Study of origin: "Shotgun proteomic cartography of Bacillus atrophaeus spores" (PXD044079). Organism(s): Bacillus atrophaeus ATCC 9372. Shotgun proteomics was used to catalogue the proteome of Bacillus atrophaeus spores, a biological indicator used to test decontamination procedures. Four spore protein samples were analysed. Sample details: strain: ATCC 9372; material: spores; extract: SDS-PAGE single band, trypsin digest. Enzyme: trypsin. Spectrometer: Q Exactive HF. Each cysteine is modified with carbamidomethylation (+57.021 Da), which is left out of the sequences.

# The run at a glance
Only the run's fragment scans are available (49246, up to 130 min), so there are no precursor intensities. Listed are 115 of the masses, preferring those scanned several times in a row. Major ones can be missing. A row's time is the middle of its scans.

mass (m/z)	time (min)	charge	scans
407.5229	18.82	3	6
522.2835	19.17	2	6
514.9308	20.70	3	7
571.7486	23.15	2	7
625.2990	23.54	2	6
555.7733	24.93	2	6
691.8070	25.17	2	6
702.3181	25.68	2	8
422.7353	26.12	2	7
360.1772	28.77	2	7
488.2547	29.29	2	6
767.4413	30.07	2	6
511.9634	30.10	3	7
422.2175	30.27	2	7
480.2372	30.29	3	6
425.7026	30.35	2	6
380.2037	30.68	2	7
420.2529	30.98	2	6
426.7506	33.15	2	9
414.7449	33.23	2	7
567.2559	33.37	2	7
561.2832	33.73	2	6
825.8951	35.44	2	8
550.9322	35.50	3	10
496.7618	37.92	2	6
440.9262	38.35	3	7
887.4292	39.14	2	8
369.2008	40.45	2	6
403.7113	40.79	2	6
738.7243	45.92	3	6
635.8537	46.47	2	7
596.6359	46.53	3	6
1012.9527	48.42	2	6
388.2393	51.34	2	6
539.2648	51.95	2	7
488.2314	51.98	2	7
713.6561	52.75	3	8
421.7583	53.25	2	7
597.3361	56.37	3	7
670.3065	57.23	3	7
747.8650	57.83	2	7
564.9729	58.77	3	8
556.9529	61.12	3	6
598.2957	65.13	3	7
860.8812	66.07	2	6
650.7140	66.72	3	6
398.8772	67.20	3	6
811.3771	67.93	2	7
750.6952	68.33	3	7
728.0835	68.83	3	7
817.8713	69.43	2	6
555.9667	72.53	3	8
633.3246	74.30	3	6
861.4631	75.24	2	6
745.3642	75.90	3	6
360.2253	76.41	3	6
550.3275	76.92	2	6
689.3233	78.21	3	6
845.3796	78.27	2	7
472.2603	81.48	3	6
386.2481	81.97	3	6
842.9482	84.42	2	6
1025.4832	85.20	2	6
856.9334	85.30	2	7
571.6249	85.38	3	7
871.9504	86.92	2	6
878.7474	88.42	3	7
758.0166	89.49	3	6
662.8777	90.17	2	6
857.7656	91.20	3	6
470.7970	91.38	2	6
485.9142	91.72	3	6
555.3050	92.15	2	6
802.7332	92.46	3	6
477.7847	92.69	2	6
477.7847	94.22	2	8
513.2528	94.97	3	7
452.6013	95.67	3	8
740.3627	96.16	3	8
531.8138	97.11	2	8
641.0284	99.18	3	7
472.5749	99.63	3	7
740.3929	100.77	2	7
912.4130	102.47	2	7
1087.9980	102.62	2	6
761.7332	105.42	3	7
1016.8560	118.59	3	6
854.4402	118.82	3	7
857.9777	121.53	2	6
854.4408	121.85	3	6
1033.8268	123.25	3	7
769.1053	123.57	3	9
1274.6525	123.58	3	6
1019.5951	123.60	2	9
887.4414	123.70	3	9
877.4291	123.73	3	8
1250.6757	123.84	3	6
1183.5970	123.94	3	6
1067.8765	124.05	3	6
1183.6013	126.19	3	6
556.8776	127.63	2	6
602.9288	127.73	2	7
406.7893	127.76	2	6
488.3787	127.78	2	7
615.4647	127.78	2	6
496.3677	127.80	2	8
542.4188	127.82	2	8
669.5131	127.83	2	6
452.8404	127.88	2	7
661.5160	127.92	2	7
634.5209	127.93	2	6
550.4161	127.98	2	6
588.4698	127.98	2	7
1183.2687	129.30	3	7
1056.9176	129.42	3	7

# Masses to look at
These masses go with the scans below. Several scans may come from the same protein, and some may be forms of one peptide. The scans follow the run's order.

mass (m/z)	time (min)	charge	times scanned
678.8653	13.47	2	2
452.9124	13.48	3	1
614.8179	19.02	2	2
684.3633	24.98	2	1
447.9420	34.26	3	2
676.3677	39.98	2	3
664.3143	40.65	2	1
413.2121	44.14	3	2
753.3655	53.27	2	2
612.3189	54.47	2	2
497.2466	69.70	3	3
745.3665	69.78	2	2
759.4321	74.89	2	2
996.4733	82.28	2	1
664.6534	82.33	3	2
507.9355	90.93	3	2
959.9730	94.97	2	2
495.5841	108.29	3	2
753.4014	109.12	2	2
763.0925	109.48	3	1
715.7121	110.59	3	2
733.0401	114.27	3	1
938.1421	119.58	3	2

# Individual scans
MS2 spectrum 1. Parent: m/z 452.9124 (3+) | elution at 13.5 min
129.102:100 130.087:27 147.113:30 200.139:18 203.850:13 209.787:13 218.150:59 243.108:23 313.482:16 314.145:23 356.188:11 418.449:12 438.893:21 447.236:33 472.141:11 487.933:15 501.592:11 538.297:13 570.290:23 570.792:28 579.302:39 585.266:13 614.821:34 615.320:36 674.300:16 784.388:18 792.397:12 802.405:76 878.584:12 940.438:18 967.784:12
Fragment matches: {"y1 +K": 147.113, "y2 +A": 218.150, "y7": 802.405, "y10^2 +NQL": 579.302, "y11^2 +A": 614.821, "b2 +KA": 200.139, "b10^2": 570.290, "y1-H2O": 129.102, "y1-NH3": 130.087, "y7-H2O": 784.388, "b5-NH3": 538.297, "parent-NH3^3": 447.236, "NQ internal": 243.108, "ANQ internal": 314.145, "PDRSE internal": 585.266, "b10^2+i": 570.792, "y11^2+i": 615.320}
Call: KANQLPDRSEAK - 90%

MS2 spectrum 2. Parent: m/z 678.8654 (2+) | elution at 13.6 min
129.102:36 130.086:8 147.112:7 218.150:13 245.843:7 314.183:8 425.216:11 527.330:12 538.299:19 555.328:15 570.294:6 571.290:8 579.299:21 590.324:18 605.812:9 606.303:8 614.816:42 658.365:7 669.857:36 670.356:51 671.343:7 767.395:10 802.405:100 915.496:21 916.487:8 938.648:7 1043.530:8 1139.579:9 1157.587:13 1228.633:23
The same neutral mass as scan 1, at another charge and at about the same time. Shared peaks include scan 1's b10^2, y1, y2, y7, y10^2 and y11^2.
Fragment matches: {"y1 +K": 147.112, "y2 +A": 218.150, "y5 +RSE": 590.324, "y7 +PD": 802.405, "y8 +L": 915.496, "y10 +NQ": 1157.587, "y10^2": 579.299, "y11 +A": 1228.633, "y11^2": 614.816, "b3 +KAN": 314.183, "b5 +QL": 555.328, "b7 +PD": 767.395, "b10 +RSE": 1139.579, "b10^2": 570.294, "b11^2 +A": 605.812, "y1-H2O": 129.102, "y1-NH3": 130.086, "y11-NH3^2": 606.303, "b4-NH3": 425.216, "b5-NH3": 538.299, "a5": 527.330, "parent-H2O^2": 669.857, "parent-NH3^2": 670.356}
Call: KANQLPDRSEAK - 99%

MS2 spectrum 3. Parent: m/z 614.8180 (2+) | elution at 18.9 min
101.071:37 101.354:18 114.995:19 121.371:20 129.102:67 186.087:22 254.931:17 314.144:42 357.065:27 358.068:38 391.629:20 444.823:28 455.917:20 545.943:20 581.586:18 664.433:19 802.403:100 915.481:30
Relative to scan 2, this peptide measures about 128.09 Da lighter. Recurring here: that scan's y7 and y8. Moved by the same mass: scan 2's b3 to 186.087 (b2 here).
Fragment matches: {"y7": 802.403, "y8 +L": 915.481, "b2 +AN": 186.087, "b3 +Q": 314.144, "y1-H2O": 129.102, "imm Q": 101.071}
Call: ANQLPDRSEAK - 90%

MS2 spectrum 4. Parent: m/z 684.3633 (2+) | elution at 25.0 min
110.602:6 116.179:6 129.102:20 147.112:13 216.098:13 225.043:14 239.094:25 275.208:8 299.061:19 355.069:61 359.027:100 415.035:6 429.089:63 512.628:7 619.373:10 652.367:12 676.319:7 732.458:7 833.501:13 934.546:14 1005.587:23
Fragment matches: {"y1 +K": 147.112, "y2 +K": 275.208, "y6": 619.373, "y7 +L": 732.458, "y8 +T": 833.501, "y9 +T": 934.546, "y10 +A": 1005.587, "b2 +NT": 216.098, "y1-H2O": 129.102}
Call: NTM(ox)ATTLSGTVKK - 99%

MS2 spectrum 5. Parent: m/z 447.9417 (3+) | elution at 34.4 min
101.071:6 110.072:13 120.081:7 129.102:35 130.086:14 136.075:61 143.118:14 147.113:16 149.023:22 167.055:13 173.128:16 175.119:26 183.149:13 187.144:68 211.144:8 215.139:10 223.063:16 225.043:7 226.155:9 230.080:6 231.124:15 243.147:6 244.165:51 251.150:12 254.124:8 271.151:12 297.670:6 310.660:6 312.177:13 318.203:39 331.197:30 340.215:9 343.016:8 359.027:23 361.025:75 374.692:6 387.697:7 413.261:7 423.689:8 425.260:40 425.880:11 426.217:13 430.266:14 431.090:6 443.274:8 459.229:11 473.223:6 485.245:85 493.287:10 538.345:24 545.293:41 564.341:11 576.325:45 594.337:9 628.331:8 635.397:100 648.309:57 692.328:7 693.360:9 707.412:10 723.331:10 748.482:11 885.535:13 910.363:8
Fragment matches: {"y1 +R": 175.119, "y2 +H": 312.177, "y3 +L": 425.260, "y4 +L": 538.345, "y5 +P": 635.397, "y5^2": 318.203, "y6 +L": 748.482, "y7 +H": 885.535, "y7^2": 443.274, "y9^2 +NK": 564.341, "b2 +TI": 215.139, "b5 +NKH": 594.337, "b5^2": 297.670, "b6 +L": 707.412, "b5-H2O": 576.325, "a2": 187.144, "INKH internal": 493.287, "imm H": 110.072}
Call: TINKHLPLLHR - 99%
Apparently also in the isolation window: NRVDYM(ox)DVSPK (3+, m/z 447.21): y1 147.113, y2 244.165, b2 271.151, y3 331.197, y4 430.266, b4 485.245, y5 545.293, b5 648.309, y6 692.328

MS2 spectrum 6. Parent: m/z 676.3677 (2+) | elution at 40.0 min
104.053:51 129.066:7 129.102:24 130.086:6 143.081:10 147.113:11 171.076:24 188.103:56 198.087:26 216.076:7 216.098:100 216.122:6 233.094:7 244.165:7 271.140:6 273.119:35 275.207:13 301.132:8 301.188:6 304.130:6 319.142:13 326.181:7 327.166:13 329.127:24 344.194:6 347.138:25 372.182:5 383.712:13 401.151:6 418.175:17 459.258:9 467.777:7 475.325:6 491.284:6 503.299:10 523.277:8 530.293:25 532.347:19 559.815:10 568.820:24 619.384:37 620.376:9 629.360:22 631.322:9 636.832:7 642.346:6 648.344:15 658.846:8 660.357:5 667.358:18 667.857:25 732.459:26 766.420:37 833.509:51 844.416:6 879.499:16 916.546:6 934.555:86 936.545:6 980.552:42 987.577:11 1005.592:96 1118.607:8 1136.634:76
Relative to scan 4, the neutral mass is about 15.99 Da lighter. Recurring here: scan 4's b2, y1, y2, y7, y8, y9 and y10.
Fragment matches: {"y1 +K": 147.113, "y2 +K": 275.207, "y4 +TV": 475.325, "y5 +G": 532.347, "y7 +LS": 732.459, "y8 +T": 833.509, "y9 +T": 934.555, "y9^2": 467.777, "y10 +A": 1005.592, "y10^2": 503.299, "y11 +M": 1136.634, "y11^2": 568.820, "b2 +NT": 216.098, "b3 +M": 347.138, "b4 +A": 418.175, "y1-H2O": 129.102, "y1-NH3": 130.086, "y6-H2O^2": 301.188, "y9-H2O": 916.546, "y10-H2O": 987.577, "y11-H2O^2": 559.815, "b2-H2O": 198.087, "b3-H2O": 329.127, "b4-NH3": 401.151, "a2": 188.103, "a3": 319.142, "parent-H2O^2": 667.358, "parent-NH3^2": 667.857, "TM internal": 233.094, "TMA internal": 304.130, "imm M": 104.053}
Call: NTMATTLSGTVKK - 99%
Apparently also in the isolation window: TNGVTLHVASAGPK (2+, m/z 676.37): y2 244.165, b3 273.119, y5 459.258, y6 530.293, y7 629.360, y8 766.420, y9 879.499, y10 980.552

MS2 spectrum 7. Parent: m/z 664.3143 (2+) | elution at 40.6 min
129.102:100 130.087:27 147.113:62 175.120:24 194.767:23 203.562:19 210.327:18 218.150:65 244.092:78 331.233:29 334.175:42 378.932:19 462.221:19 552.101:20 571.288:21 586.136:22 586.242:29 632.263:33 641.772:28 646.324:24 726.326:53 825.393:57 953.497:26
Fragment matches: {"y1 +K": 147.113, "y2 +A": 218.150, "y4 +DE": 462.221, "y6 +TY": 726.326, "y7 +V": 825.393, "y8 +K": 953.497, "y10^2 +GM": 571.288, "b3 +DAG": 244.092, "y1-H2O": 129.102, "y1-NH3": 130.087}
Call: DAGMKVTYDEAK - 99%

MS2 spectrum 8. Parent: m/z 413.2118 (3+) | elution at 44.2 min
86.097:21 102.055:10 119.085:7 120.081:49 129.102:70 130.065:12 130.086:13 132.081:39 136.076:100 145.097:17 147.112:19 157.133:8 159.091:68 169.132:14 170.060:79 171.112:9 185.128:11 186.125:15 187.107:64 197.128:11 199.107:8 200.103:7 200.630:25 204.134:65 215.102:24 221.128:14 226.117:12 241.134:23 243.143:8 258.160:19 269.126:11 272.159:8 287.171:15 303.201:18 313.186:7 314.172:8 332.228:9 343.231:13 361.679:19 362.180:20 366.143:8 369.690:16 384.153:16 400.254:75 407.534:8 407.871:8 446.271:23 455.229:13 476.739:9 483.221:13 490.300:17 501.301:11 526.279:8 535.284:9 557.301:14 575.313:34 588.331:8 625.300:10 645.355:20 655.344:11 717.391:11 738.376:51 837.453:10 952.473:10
Fragment matches: {"y1 +K": 147.112, "y2 +G": 204.134, "y3 +K": 332.228, "y4 +N": 446.271, "y5 +E": 575.313, "y6 +Y": 738.376, "y6^2": 369.690, "y8 +DV": 952.473, "y8^2": 476.739, "y9^2 +V": 526.279, "y1-H2O": 129.102, "y1-NH3": 130.086, "y2-H2O": 186.125, "y2-NH3": 187.107, "y5-H2O": 557.301, "a2": 258.160, "parent-NH3^3": 407.534, "VDV internal": 314.172, "imm E": 102.055, "imm Y": 136.076, "imm W": 159.091, "parent-NH3^3+i": 407.871}
Call: WVDVYENKGK - 99%

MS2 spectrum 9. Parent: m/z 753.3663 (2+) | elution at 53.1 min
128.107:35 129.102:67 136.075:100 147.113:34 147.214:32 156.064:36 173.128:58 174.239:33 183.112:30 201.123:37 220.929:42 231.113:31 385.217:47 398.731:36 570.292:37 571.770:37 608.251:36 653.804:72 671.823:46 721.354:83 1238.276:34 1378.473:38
Fragment matches: {"y1 +K": 147.113, "y4 +YM(ox)L": 570.292, "y9^2": 571.770, "b2 +VT": 201.123, "b5 +YDE": 608.251, "y1-H2O": 129.102, "b2-H2O": 183.112, "a2": 173.128, "imm Y": 136.075}
Call: VTYDEAKEYM(ox)LK - 90%

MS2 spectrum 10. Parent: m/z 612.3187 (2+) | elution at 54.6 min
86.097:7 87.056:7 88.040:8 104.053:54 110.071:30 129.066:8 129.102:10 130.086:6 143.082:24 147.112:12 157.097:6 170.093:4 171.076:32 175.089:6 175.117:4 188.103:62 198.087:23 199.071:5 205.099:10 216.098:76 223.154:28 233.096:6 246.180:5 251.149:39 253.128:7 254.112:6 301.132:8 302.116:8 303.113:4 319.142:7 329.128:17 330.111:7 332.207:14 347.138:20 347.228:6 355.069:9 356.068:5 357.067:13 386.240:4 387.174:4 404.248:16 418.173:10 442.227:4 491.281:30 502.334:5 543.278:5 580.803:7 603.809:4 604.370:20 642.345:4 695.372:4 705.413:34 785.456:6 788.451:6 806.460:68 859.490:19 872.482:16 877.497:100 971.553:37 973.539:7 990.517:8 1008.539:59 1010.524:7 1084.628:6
Against scan 6, this peptide measures about 128.10 Da lighter. Shared peaks include scan 6's b2, b3, b4 and y1. Shifted by that mass: scan 6's y4 to 347.228 (y3 here), y5 to 404.248 (y4 here), y7 to 604.370 (y6 here), y8 to 705.413 (y7 here), y9 to 806.460 (y8 here).
Fragment matches: {"y1 +K": 147.112, "y2 +V": 246.180, "y3 +T": 347.228, "y4 +G": 404.248, "y5 +S": 491.281, "y6 +L": 604.370, "y7 +T": 705.413, "y8 +T": 806.460, "y9 +A": 877.497, "y10 +M": 1008.539, "b2 +NT": 216.098, "b3 +M": 347.138, "b4 +A": 418.173, "y1-H2O": 129.102, "y1-NH3": 130.086, "y4-H2O": 386.240, "y8-H2O": 788.451, "y9-H2O": 859.490, "y10-H2O": 990.517, "b2-H2O": 198.087, "b2-NH3": 199.071, "b3-H2O": 329.128, "b3-NH3": 330.111, "a1": 87.056, "a2": 188.103, "a3": 319.142, "parent-NH3^2": 603.809, "TM-CO internal": 205.099, "TM internal": 233.096, "imm L/I": 86.097, "imm M": 104.053}
Call: NTMATTLSGTVK - 99%
Apparently also in the isolation window: HLVSGPEIITR (2+, m/z 611.35): y1 175.117, b2 251.149, y4 502.334, y8 872.482, y9 971.553, y10 1084.628

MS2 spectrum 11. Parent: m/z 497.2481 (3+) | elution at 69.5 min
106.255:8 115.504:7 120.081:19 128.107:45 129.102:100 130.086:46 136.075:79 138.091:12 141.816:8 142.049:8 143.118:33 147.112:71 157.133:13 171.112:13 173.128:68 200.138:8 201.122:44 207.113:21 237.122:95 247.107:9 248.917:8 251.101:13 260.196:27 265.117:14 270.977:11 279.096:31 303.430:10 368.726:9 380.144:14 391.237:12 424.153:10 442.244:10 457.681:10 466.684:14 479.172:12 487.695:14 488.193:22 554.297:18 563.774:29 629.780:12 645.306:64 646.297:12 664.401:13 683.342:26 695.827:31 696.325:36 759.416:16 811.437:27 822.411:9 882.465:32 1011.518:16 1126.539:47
Compared with scan 9, the neutral mass is about 16.00 Da lighter. Shared peaks include scan 9's b2 and y1. Moved by the same mass, divided by the ion's charge: that scan's y4 to 554.297, y9^2 to 563.774.
Fragment matches: {"y1 +K": 147.112, "y2 +L": 260.196, "y3 +M": 391.237, "y4 +Y": 554.297, "y5 +E": 683.342, "y6 +K": 811.437, "y7 +A": 882.465, "y8 +E": 1011.518, "y9 +D": 1126.539, "y9^2": 563.774, "y10^2 +Y": 645.306, "y11^2 +T": 695.827, "b2 +VT": 201.122, "y1-H2O": 129.102, "y1-NH3": 130.086, "a2": 173.128, "AK internal": 200.138, "TY-CO internal": 237.122, "TY-H2O internal": 247.107, "YD-CO internal": 251.101, "TY internal": 265.117, "YD internal": 279.096, "TYD internal": 380.144, "EYM internal": 424.153, "YDEA internal": 479.172, "imm Y": 136.075, "y11^2+i": 696.325}
Call: VTYDEAKEYMLK - 99%

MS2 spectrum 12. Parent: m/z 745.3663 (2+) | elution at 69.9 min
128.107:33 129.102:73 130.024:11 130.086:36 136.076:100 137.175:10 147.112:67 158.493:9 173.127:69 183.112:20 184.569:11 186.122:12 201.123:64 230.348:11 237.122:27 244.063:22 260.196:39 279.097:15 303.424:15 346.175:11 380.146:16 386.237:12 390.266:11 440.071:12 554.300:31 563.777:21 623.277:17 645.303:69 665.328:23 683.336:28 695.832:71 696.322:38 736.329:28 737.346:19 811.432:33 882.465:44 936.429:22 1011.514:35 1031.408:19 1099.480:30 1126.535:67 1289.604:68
The same neutral mass as scan 11, in a different charge state and at about the same time. The peaks in common include scan 11's y5, y6, y7, y8, y9, y9^2, y10^2 and y11^2.
Fragment matches: {"y1 +K": 147.112, "y2 +L": 260.196, "y4 +YM": 554.300, "y5 +E": 683.336, "y6 +K": 811.432, "y7 +A": 882.465, "y8 +E": 1011.514, "y9 +D": 1126.535, "y9^2": 563.777, "y10 +Y": 1289.604, "y10^2": 645.303, "y11^2 +T": 695.832, "b2 +VT": 201.123, "b8": 936.429, "b9 +Y": 1099.480, "y1-H2O": 129.102, "y1-NH3": 130.086, "y5-H2O": 665.328, "b2-H2O": 183.112, "b3-H2O": 346.175, "a2": 173.127, "YD internal": 279.097, "TYD internal": 380.146, "imm Y": 136.076}
Call: VTYDEAKEYMLK - 99%

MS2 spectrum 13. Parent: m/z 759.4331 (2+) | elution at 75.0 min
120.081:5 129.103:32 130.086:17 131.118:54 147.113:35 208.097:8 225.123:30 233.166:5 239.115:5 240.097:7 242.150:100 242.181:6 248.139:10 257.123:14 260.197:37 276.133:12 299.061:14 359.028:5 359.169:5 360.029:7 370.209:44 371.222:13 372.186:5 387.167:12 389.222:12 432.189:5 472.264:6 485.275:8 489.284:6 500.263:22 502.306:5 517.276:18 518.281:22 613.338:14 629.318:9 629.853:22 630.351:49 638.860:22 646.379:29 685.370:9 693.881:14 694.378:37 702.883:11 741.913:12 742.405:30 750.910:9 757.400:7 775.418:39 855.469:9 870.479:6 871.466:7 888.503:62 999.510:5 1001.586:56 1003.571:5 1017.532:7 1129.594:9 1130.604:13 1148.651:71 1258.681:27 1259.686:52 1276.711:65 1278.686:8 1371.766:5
Fragment matches: {"y1 +K": 147.113, "y2 +L": 260.197, "y4 +EE": 518.281, "y5 +K": 646.379, "y6 +E": 775.418, "y7 +L": 888.503, "y8 +L": 1001.586, "y9 +F": 1148.651, "y10 +Q": 1276.711, "y10^2": 638.860, "y11^2 +Q": 702.883, "b2 +LQ": 242.150, "b3 +Q": 370.209, "b4 +F": 517.276, "y1-H2O": 129.103, "y1-NH3": 130.086, "y10-NH3": 1259.686, "y10-H2O^2": 629.853, "y11-H2O^2": 693.881, "y11-NH3^2": 694.378, "b2-NH3": 225.123, "b5-NH3": 613.338, "a4": 489.284, "QF-CO internal": 248.139, "QQ internal": 257.123, "QF internal": 276.133, "imm F": 120.081}
Call: LQQFLLEKEELK - 99%

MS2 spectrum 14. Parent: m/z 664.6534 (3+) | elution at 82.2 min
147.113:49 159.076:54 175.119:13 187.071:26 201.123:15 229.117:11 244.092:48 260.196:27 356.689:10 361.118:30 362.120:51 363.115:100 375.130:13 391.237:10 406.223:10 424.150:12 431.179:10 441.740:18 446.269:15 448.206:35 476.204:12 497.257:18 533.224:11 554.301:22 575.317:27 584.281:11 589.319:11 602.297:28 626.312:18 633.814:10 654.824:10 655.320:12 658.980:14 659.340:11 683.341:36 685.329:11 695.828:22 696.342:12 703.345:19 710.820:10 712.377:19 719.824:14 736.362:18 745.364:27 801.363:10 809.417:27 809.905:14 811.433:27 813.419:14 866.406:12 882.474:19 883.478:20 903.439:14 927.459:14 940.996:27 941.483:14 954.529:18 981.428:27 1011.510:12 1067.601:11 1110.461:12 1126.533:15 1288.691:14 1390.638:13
Against scan 11, the neutral mass is about 502.22 Da heavier. Shared peaks include that scan's y3, y4, y5, y6, y7, y8, y9 and y11^2. Moved by the same mass: that scan's b2 to 703.345 (b7 here).
Fragment matches: {"y1 +K": 147.113, "y2 +L": 260.196, "y3 +M": 391.237, "y4 +Y": 554.301, "y5 +E": 683.341, "y6 +K": 811.433, "y6^2": 406.223, "y7 +A": 882.474, "y7^2": 441.740, "y8 +E": 1011.510, "y9 +D": 1126.533, "y11 +TY": 1390.638, "y11^2": 695.828, "y12^2 +V": 745.364, "y13^2 +K": 809.417, "y15^2 +GM": 903.439, "y16^3 +A": 626.312, "b2 +DA": 187.071, "b3 +G": 244.092, "b4 +M": 375.130, "b6 +KV": 602.297, "b7 +T": 703.345, "b8 +Y": 866.406, "b9 +D": 981.428, "b10 +E": 1110.461, "b12^2 +AK": 655.320, "b13^2 +E": 719.824, "b14^2 +Y": 801.363, "y8-H2O^2": 497.257, "y12-H2O^2": 736.362, "b6-H2O": 584.281, "b7-H2O": 685.329, "b13-H2O^2": 710.820, "a2": 159.076, "parent-NH3^3": 658.980, "VT internal": 201.123, "EYM internal": 424.150, "y7+i": 883.478}
Call: DAGMKVTYDEAKEYMLK - 99%

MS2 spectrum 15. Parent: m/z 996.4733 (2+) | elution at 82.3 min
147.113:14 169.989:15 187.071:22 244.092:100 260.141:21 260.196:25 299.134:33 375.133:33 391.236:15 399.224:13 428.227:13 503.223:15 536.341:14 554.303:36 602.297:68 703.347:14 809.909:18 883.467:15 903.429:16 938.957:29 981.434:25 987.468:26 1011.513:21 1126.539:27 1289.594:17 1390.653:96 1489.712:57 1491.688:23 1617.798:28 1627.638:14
The same neutral mass as scan 14, in a different charge state and at about the same time. Recurring here: that scan's y1, y2, y3, y4, y8, y9, y11 and y15^2.
Fragment matches: {"y1 +K": 147.113, "y2 +L": 260.196, "y3 +M": 391.236, "y4 +Y": 554.303, "y8": 1011.513, "y9 +D": 1126.539, "y10 +Y": 1289.594, "y11 +T": 1390.653, "y12 +V": 1489.712, "y13 +K": 1617.798, "y15^2 +GM": 903.429, "y16^2 +A": 938.957, "b2 +DA": 187.071, "b3 +G": 244.092, "b4 +M": 375.133, "b5 +K": 503.223, "b6 +V": 602.297, "b7 +T": 703.347, "b9 +YD": 981.434, "parent-H2O^2": 987.468, "MK internal": 260.141}
Call: DAGMKVTYDEAKEYMLK - 99%

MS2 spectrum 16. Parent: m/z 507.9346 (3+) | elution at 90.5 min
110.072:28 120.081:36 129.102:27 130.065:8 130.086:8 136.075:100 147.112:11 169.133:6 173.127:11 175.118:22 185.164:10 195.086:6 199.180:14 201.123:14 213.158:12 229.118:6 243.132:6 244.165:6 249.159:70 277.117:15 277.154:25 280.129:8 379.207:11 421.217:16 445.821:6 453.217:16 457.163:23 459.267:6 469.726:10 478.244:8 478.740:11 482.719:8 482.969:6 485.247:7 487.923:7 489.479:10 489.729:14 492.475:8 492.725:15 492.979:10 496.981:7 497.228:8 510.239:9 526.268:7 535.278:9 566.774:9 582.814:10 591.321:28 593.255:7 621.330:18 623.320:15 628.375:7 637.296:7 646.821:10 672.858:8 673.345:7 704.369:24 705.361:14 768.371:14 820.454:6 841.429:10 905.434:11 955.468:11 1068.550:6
Fragment matches: {"y1 +R": 175.118, "y3 +GF": 379.207, "y5 +LE": 621.330, "y6 +M(ox)": 768.371, "y7 +H": 905.434, "y7^2": 453.217, "y8^2 +N": 510.239, "y9^2 +L": 566.774, "y10^2 +L": 623.320, "b2 +LY": 277.154, "y6-CH4SO": 704.369, "y7-CH4SO": 841.429, "y7-CH4SO^2": 421.217, "y8-CH4SO": 955.468, "y9-CH4SO": 1068.550, "y10-CH4SO^2": 591.321, "a2": 249.159, "LE internal": 243.132, "imm H": 110.072, "imm F": 120.081, "imm Y": 136.075}
Call: LYLLNHM(ox)LEGFR - 99%

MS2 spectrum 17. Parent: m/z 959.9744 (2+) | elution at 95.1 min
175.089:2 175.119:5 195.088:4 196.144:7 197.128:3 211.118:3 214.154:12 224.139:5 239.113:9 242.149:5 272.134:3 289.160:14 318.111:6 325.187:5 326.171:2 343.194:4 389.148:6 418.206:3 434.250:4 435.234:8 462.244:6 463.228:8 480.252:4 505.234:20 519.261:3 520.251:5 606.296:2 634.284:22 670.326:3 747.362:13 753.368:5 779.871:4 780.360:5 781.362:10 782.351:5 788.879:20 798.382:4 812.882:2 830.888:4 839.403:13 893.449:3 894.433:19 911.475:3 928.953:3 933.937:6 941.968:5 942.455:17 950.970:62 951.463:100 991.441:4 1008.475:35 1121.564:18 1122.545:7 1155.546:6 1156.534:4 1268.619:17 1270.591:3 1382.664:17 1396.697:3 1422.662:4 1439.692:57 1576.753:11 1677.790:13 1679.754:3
Fragment matches: {"y1 +R": 175.119, "y2 +N": 289.160, "y3 +E": 418.206, "y4 +S": 505.234, "y5 +E": 634.284, "y6 +L": 747.362, "y7 +F": 894.433, "y8 +N": 1008.475, "y9 +I": 1121.564, "y10 +F": 1268.619, "y11 +N": 1382.664, "y12 +G": 1439.692, "y13 +H": 1576.753, "y13^2": 788.879, "y14 +T": 1677.790, "y14^2": 839.403, "b2 +QI": 242.149, "b3 +T": 343.194, "b4 +H": 480.252, "b7 +GNF": 798.382, "b8 +I": 911.475, "y2-NH3": 272.134, "y8-NH3": 991.441, "y12-NH3": 1422.662, "y13-H2O^2": 779.871, "y13-NH3^2": 780.360, "y14-NH3^2": 830.888, "b2-H2O": 224.139, "b3-H2O": 325.187, "b3-NH3": 326.171, "b4-H2O": 462.244, "b4-NH3": 463.228, "b5-H2O": 519.261, "b5-NH3": 520.251, "b7-NH3": 781.362, "b8-H2O": 893.449, "b10-NH3": 1155.546, "b12-H2O": 1396.697, "a2": 214.154, "parent-H2O^2": 950.970, "parent-NH3^2": 951.463, "HG internal": 195.088, "TH-CO internal": 211.118, "TH internal": 239.113}
Call: QITHGNFINFLESENR - 99%

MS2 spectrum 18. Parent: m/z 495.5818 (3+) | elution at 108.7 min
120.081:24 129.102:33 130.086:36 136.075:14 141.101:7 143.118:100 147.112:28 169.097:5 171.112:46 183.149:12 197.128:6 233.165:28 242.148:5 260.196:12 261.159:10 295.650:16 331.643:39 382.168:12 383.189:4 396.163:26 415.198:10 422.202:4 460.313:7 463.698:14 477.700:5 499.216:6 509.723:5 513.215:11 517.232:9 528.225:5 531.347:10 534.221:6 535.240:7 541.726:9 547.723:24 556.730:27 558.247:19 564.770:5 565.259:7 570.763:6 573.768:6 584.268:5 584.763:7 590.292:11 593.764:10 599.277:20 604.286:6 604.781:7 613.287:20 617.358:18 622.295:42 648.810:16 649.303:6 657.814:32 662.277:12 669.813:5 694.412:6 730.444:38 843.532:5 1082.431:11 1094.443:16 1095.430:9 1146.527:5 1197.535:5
Fragment matches: {"y1 +K": 147.112, "y2 +L": 260.196, "y4 +SI": 460.313, "y5 +A": 531.347, "y6 +Y": 694.412, "y9^2 +GD(ca)E": 517.232, "y10 +L": 1146.527, "y10^2": 573.768, "y11^2 +P": 622.295, "y11^3": 415.198, "y12^2 +A": 657.814, "b2 +GL": 171.112, "b3 +A": 242.148, "b7": 662.277, "y1-H2O": 129.102, "y1-NH3": 130.086, "y10-H2O^2": 564.770, "y10-NH3^2": 565.259, "y11-H2O^2": 613.287, "y12-H2O^2": 648.810, "y12-NH3^2": 649.303, "b11-H2O": 1094.443, "a2": 143.118, "AP-CO internal": 141.101, "AP internal": 169.097, "imm Y": 136.075}
Call: GLAPLGDEYASILK plus a calcium ion in place of two protons (+37.947 Da), site not determined - 90%

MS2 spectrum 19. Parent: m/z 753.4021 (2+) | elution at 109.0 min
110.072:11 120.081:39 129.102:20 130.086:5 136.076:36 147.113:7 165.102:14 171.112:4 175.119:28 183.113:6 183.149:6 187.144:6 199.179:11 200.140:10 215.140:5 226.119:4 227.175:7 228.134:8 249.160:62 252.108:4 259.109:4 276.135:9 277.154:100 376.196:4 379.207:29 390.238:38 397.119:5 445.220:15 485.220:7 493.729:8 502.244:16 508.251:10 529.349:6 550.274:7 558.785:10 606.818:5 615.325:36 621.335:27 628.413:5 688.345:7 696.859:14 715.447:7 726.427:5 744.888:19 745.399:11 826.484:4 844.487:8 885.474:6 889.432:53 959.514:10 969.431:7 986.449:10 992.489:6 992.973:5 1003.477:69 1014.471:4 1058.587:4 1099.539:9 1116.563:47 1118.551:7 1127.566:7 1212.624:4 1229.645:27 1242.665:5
Compared with scan 16, the neutral mass is about 15.99 Da lighter. Recurring here: scan 16's b2, y1, y3 and y5. Shifted by that mass, divided by the ion's charge: that scan's y7 to 889.432, y7^2 to 445.220, y8^2 to 502.244, y9^2 to 558.785, y10^2 to 615.325.
Fragment matches: {"y1 +R": 175.119, "y3 +GF": 379.207, "y4 +E": 508.251, "y5 +L": 621.335, "y7 +HM": 889.432, "y7^2": 445.220, "y8 +N": 1003.477, "y8^2": 502.244, "y9 +L": 1116.563, "y9^2": 558.785, "y10 +L": 1229.645, "y10^2": 615.325, "y11^2 +Y": 696.859, "b2 +LY": 277.154, "b3 +L": 390.238, "y8-NH3": 986.449, "y8-NH3^2": 493.729, "y9-NH3": 1099.539, "y9-NH3^2": 550.274, "y10-NH3": 1212.624, "y10-NH3^2": 606.818, "y11-NH3^2": 688.345, "a2": 249.160, "parent-NH3^2": 744.888, "LL-CO internal": 199.179, "LN-CO internal": 200.140, "LL internal": 227.175, "LN internal": 228.134, "NH internal": 252.108, "imm H": 110.072, "imm F": 120.081, "imm Y": 136.076}
Call: LYLLNHMLEGFR - 99%

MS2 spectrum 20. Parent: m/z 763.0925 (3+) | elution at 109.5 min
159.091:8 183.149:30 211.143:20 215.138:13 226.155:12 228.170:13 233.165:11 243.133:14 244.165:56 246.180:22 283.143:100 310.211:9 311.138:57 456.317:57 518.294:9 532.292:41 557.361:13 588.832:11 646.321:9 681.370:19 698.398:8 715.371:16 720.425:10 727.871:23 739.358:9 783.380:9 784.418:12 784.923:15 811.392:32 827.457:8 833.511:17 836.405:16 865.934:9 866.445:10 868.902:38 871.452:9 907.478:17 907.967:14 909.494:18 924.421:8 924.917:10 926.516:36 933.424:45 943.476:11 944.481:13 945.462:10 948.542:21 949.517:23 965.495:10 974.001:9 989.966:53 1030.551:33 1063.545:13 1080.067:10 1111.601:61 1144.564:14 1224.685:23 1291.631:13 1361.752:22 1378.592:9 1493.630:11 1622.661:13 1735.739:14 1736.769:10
Fragment matches: {"y2 +VK": 246.180, "y4 +PL": 456.317, "y5 +T": 557.361, "y6 +Y": 720.425, "y7 +L": 833.511, "y8 +D": 948.542, "y9 +Y": 1111.601, "y10 +I": 1224.685, "y11 +H": 1361.752, "y11^2": 681.370, "y15^2": 909.494, "y16^2 +E": 974.001, "y17^2 +L": 1030.551, "y18^2 +V": 1080.067, "b2 +KV": 228.170, "b6": 698.398, "b7 +E": 827.457, "b8 +V": 926.516, "b9^2 +H": 532.292, "b10^2 +I": 588.832, "b12^2 +YD": 727.871, "b13^2 +L": 784.418, "y16-NH3^2": 965.495, "b2-NH3": 211.143, "b15-H2O^2": 907.478, "b15-NH3^2": 907.967, "LE-CO internal": 215.138, "LE internal": 243.133, "PLV internal": 310.211, "b13^2+i": 784.923}
Call: KVLELDEVHIYDLYTPLVK - 99%

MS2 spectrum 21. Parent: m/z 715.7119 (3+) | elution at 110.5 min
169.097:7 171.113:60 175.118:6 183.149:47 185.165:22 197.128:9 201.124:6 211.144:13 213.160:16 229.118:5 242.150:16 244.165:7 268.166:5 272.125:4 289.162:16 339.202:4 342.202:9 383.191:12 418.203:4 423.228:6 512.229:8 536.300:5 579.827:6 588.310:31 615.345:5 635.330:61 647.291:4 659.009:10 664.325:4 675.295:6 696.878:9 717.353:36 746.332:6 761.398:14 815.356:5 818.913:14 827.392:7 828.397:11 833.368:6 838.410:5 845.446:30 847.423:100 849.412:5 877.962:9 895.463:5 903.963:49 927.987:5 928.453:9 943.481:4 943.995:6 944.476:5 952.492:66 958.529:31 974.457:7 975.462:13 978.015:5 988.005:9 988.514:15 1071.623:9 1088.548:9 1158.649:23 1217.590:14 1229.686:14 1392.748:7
Against scan 18, this peptide measures about 660.39 Da heavier. The peaks in common include scan 18's b2 and b3. Shifted by that mass, divided by the ion's charge: that scan's y9^2 to 847.423 (y15^2 here), y10^2 to 903.963 (y16^2 here), y11^2 to 952.492 (y17^2 here), y11^3 to 635.330 (y17^3 here), y12^2 to 988.005 (y18^2 here).
Fragment matches: {"y1 +R": 175.118, "y2 +N": 289.162, "y3 +E": 418.203, "y5 +GL": 588.310, "y6 +E": 717.353, "y7 +K": 845.446, "y7^2": 423.228, "y8 +L": 958.529, "y9 +I": 1071.623, "y10 +S": 1158.649, "y10^2": 579.827, "y11 +A": 1229.686, "y11^2": 615.345, "y12 +Y": 1392.748, "y12^2": 696.878, "y13^2 +E": 761.398, "y14^2 +D": 818.913, "y15^2 +G": 847.423, "y16^2 +L": 903.963, "y17^2 +P": 952.492, "y17^3": 635.330, "y18^2 +A": 988.005, "y18^3": 659.009, "b2 +GL": 171.113, "b3 +A": 242.150, "b4 +P": 339.202, "y15-H2O^2": 838.410, "y17-H2O^2": 943.481, "AP internal": 169.097, "PL-CO internal": 183.149, "SI internal": 201.124, "PL internal": 211.144, "PLG internal": 268.166, "PLGD internal": 383.191, "PLGDEY internal": 675.295, "y18^2+i": 988.514}
Call: GLAPLGDEYASILKEGLENR - 99%
Apparently also in the isolation window: LVELFYESGFPK (2+, m/z 714.87): b2 213.160, y2 244.165, b3 342.202, y6 664.325, y7 827.392, y8 974.457

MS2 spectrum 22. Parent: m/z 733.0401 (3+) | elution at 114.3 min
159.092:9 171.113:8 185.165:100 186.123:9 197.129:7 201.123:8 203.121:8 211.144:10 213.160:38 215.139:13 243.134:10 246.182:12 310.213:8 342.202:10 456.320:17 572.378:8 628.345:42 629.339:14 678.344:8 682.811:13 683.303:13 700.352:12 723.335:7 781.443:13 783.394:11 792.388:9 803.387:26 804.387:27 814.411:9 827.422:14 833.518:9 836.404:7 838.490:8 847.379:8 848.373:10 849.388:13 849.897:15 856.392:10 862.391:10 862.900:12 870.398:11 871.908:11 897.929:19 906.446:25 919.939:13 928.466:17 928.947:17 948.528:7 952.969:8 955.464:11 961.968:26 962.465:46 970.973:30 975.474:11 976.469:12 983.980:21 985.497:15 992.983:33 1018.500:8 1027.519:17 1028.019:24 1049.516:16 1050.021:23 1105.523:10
Compared with scan 20, the neutral mass is about 90.16 Da lighter. The peaks in common include that scan's y2, y4, y7 and y8.
Fragment matches: {"y2 +VK": 246.182, "y4 +PL": 456.320, "y7 +LYT": 833.518, "y8 +D": 948.528, "y13^2": 814.411, "y14^2 +D": 871.908, "y15^2 +L": 928.466, "y16^2 +E": 992.983, "y17^2 +L": 1049.516, "b2 +VL": 213.160, "b3 +E": 342.202, "b11^2": 682.811, "b15^2": 919.939, "b16^2 +L": 976.469, "y14-H2O^2": 862.900, "y16-H2O^2": 983.980, "b14-H2O^2": 862.391, "a2": 185.165, "PLV internal": 310.213, "y17^2+i": 1050.021}
Call: VLELDEVHIYDLYTPLVK with a calcium ion in place of two protons (+37.947 Da); the site is not settled - 90%

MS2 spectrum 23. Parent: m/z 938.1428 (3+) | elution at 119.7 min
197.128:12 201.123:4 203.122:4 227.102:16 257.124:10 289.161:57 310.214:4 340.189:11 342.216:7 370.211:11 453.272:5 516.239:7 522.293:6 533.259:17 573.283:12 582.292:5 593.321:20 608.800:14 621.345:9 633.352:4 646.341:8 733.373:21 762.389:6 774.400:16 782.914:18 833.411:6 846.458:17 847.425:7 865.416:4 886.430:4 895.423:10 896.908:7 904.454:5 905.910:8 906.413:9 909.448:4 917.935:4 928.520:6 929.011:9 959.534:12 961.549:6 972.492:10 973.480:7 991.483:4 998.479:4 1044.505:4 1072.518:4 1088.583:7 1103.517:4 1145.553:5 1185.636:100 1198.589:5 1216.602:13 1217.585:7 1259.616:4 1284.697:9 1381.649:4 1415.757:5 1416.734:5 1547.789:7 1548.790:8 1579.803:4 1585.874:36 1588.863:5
Fragment matches: {"y4": 533.259, "y5 +I": 646.341, "y6 +S": 733.373, "y7 +L": 846.458, "y8 +I": 959.534, "y9 +E": 1088.583, "y10 +P": 1185.636, "y10^2": 593.321, "y11 +V": 1284.697, "y12 +M": 1415.757, "b3 +AAN": 257.124, "b4 +L": 370.211, "b8": 833.411, "b9 +A": 904.454, "b10 +S": 991.483, "b5-NH3": 516.239, "b10-H2O": 973.480, "b11-H2O": 1044.505, "b12-H2O": 1145.553, "b13-H2O": 1216.602, "b13-NH3": 1217.585, "a4": 342.216, "VP internal": 197.128, "LS internal": 201.123, "PE internal": 227.102, "PEI internal": 340.189, "PEIL internal": 453.272}
Call: AANLYTQAASATAYMVPEILSIQEEK - 99%

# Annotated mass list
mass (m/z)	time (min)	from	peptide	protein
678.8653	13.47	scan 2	KANQLPDRSEAK	Oligopeptidase F (A0ABM5LV82)
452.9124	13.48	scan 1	KANQLPDRSEAK	Oligopeptidase F (A0ABM5LV82)
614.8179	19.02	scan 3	ANQLPDRSEAK	Oligopeptidase F (A0ABM5LV82)
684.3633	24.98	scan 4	NTM(ox)ATTLSGTVKK	Oligopeptidase F (A0ABM5LV82)
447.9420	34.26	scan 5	TINKHLPLLHR	Oligopeptidase F (A0ABM5LV82)
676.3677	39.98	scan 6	NTMATTLSGTVKK	Oligopeptidase F (A0ABM5LV82)
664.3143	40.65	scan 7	DAGMKVTYDEAK	Oligopeptidase F (A0ABM5LV82)
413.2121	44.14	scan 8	WVDVYENKGK	Oligopeptidase F (A0ABM5LV82)
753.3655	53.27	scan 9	VTYDEAKEYM(ox)LK	Oligopeptidase F (A0ABM5LV82)
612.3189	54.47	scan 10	NTMATTLSGTVK	Oligopeptidase F (A0ABM5LV82)
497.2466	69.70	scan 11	VTYDEAKEYMLK	Oligopeptidase F (A0ABM5LV82)
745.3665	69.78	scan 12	VTYDEAKEYMLK	Oligopeptidase F (A0ABM5LV82)
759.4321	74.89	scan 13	LQQFLLEKEELK	Oligopeptidase F (A0ABM5LV82)
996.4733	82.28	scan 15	DAGMKVTYDEAKEYMLK	Oligopeptidase F (A0ABM5LV82)
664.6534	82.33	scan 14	DAGMKVTYDEAKEYMLK	Oligopeptidase F (A0ABM5LV82)
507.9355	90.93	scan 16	LYLLNHM(ox)LEGFR	Oligopeptidase F (A0ABM5LV82)
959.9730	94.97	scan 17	QITHGNFINFLESENR	Oligopeptidase F (A0ABM5LV82)
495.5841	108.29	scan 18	GLAPLGDEYASILK with a calcium ion in place of two protons (+37.947 Da) (unlocalised)	Oligopeptidase F (A0ABM5LV82)
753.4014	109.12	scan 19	LYLLNHMLEGFR	Oligopeptidase F (A0ABM5LV82)
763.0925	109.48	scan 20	KVLELDEVHIYDLYTPLVK	Oligopeptidase F (A0ABM5LV82)
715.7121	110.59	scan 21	GLAPLGDEYASILKEGLENR	Oligopeptidase F (A0ABM5LV82)
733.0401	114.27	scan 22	VLELDEVHIYDLYTPLVK, carrying a calcium ion in place of two protons (+37.947 Da) at an undetermined site	Oligopeptidase F (A0ABM5LV82)
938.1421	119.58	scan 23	AANLYTQAASATAYMVPEILSIQEEK	Oligopeptidase F (A0ABM5LV82)

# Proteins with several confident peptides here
- Scans 1, 2, 3, 4, 5, 6, 7, 8, 9, 10, 11, 12, 13, 14, 15, 16, 17, 18, 19, 20, 21, 22 and 23: 17 peptides of Oligopeptidase F (BATR1942_03410, A0ABM5LV82). These scans cover residues 67-78, 164-201, 262-277, 296-308, 342-352, 359-424 and 509-520 of its 670 residues.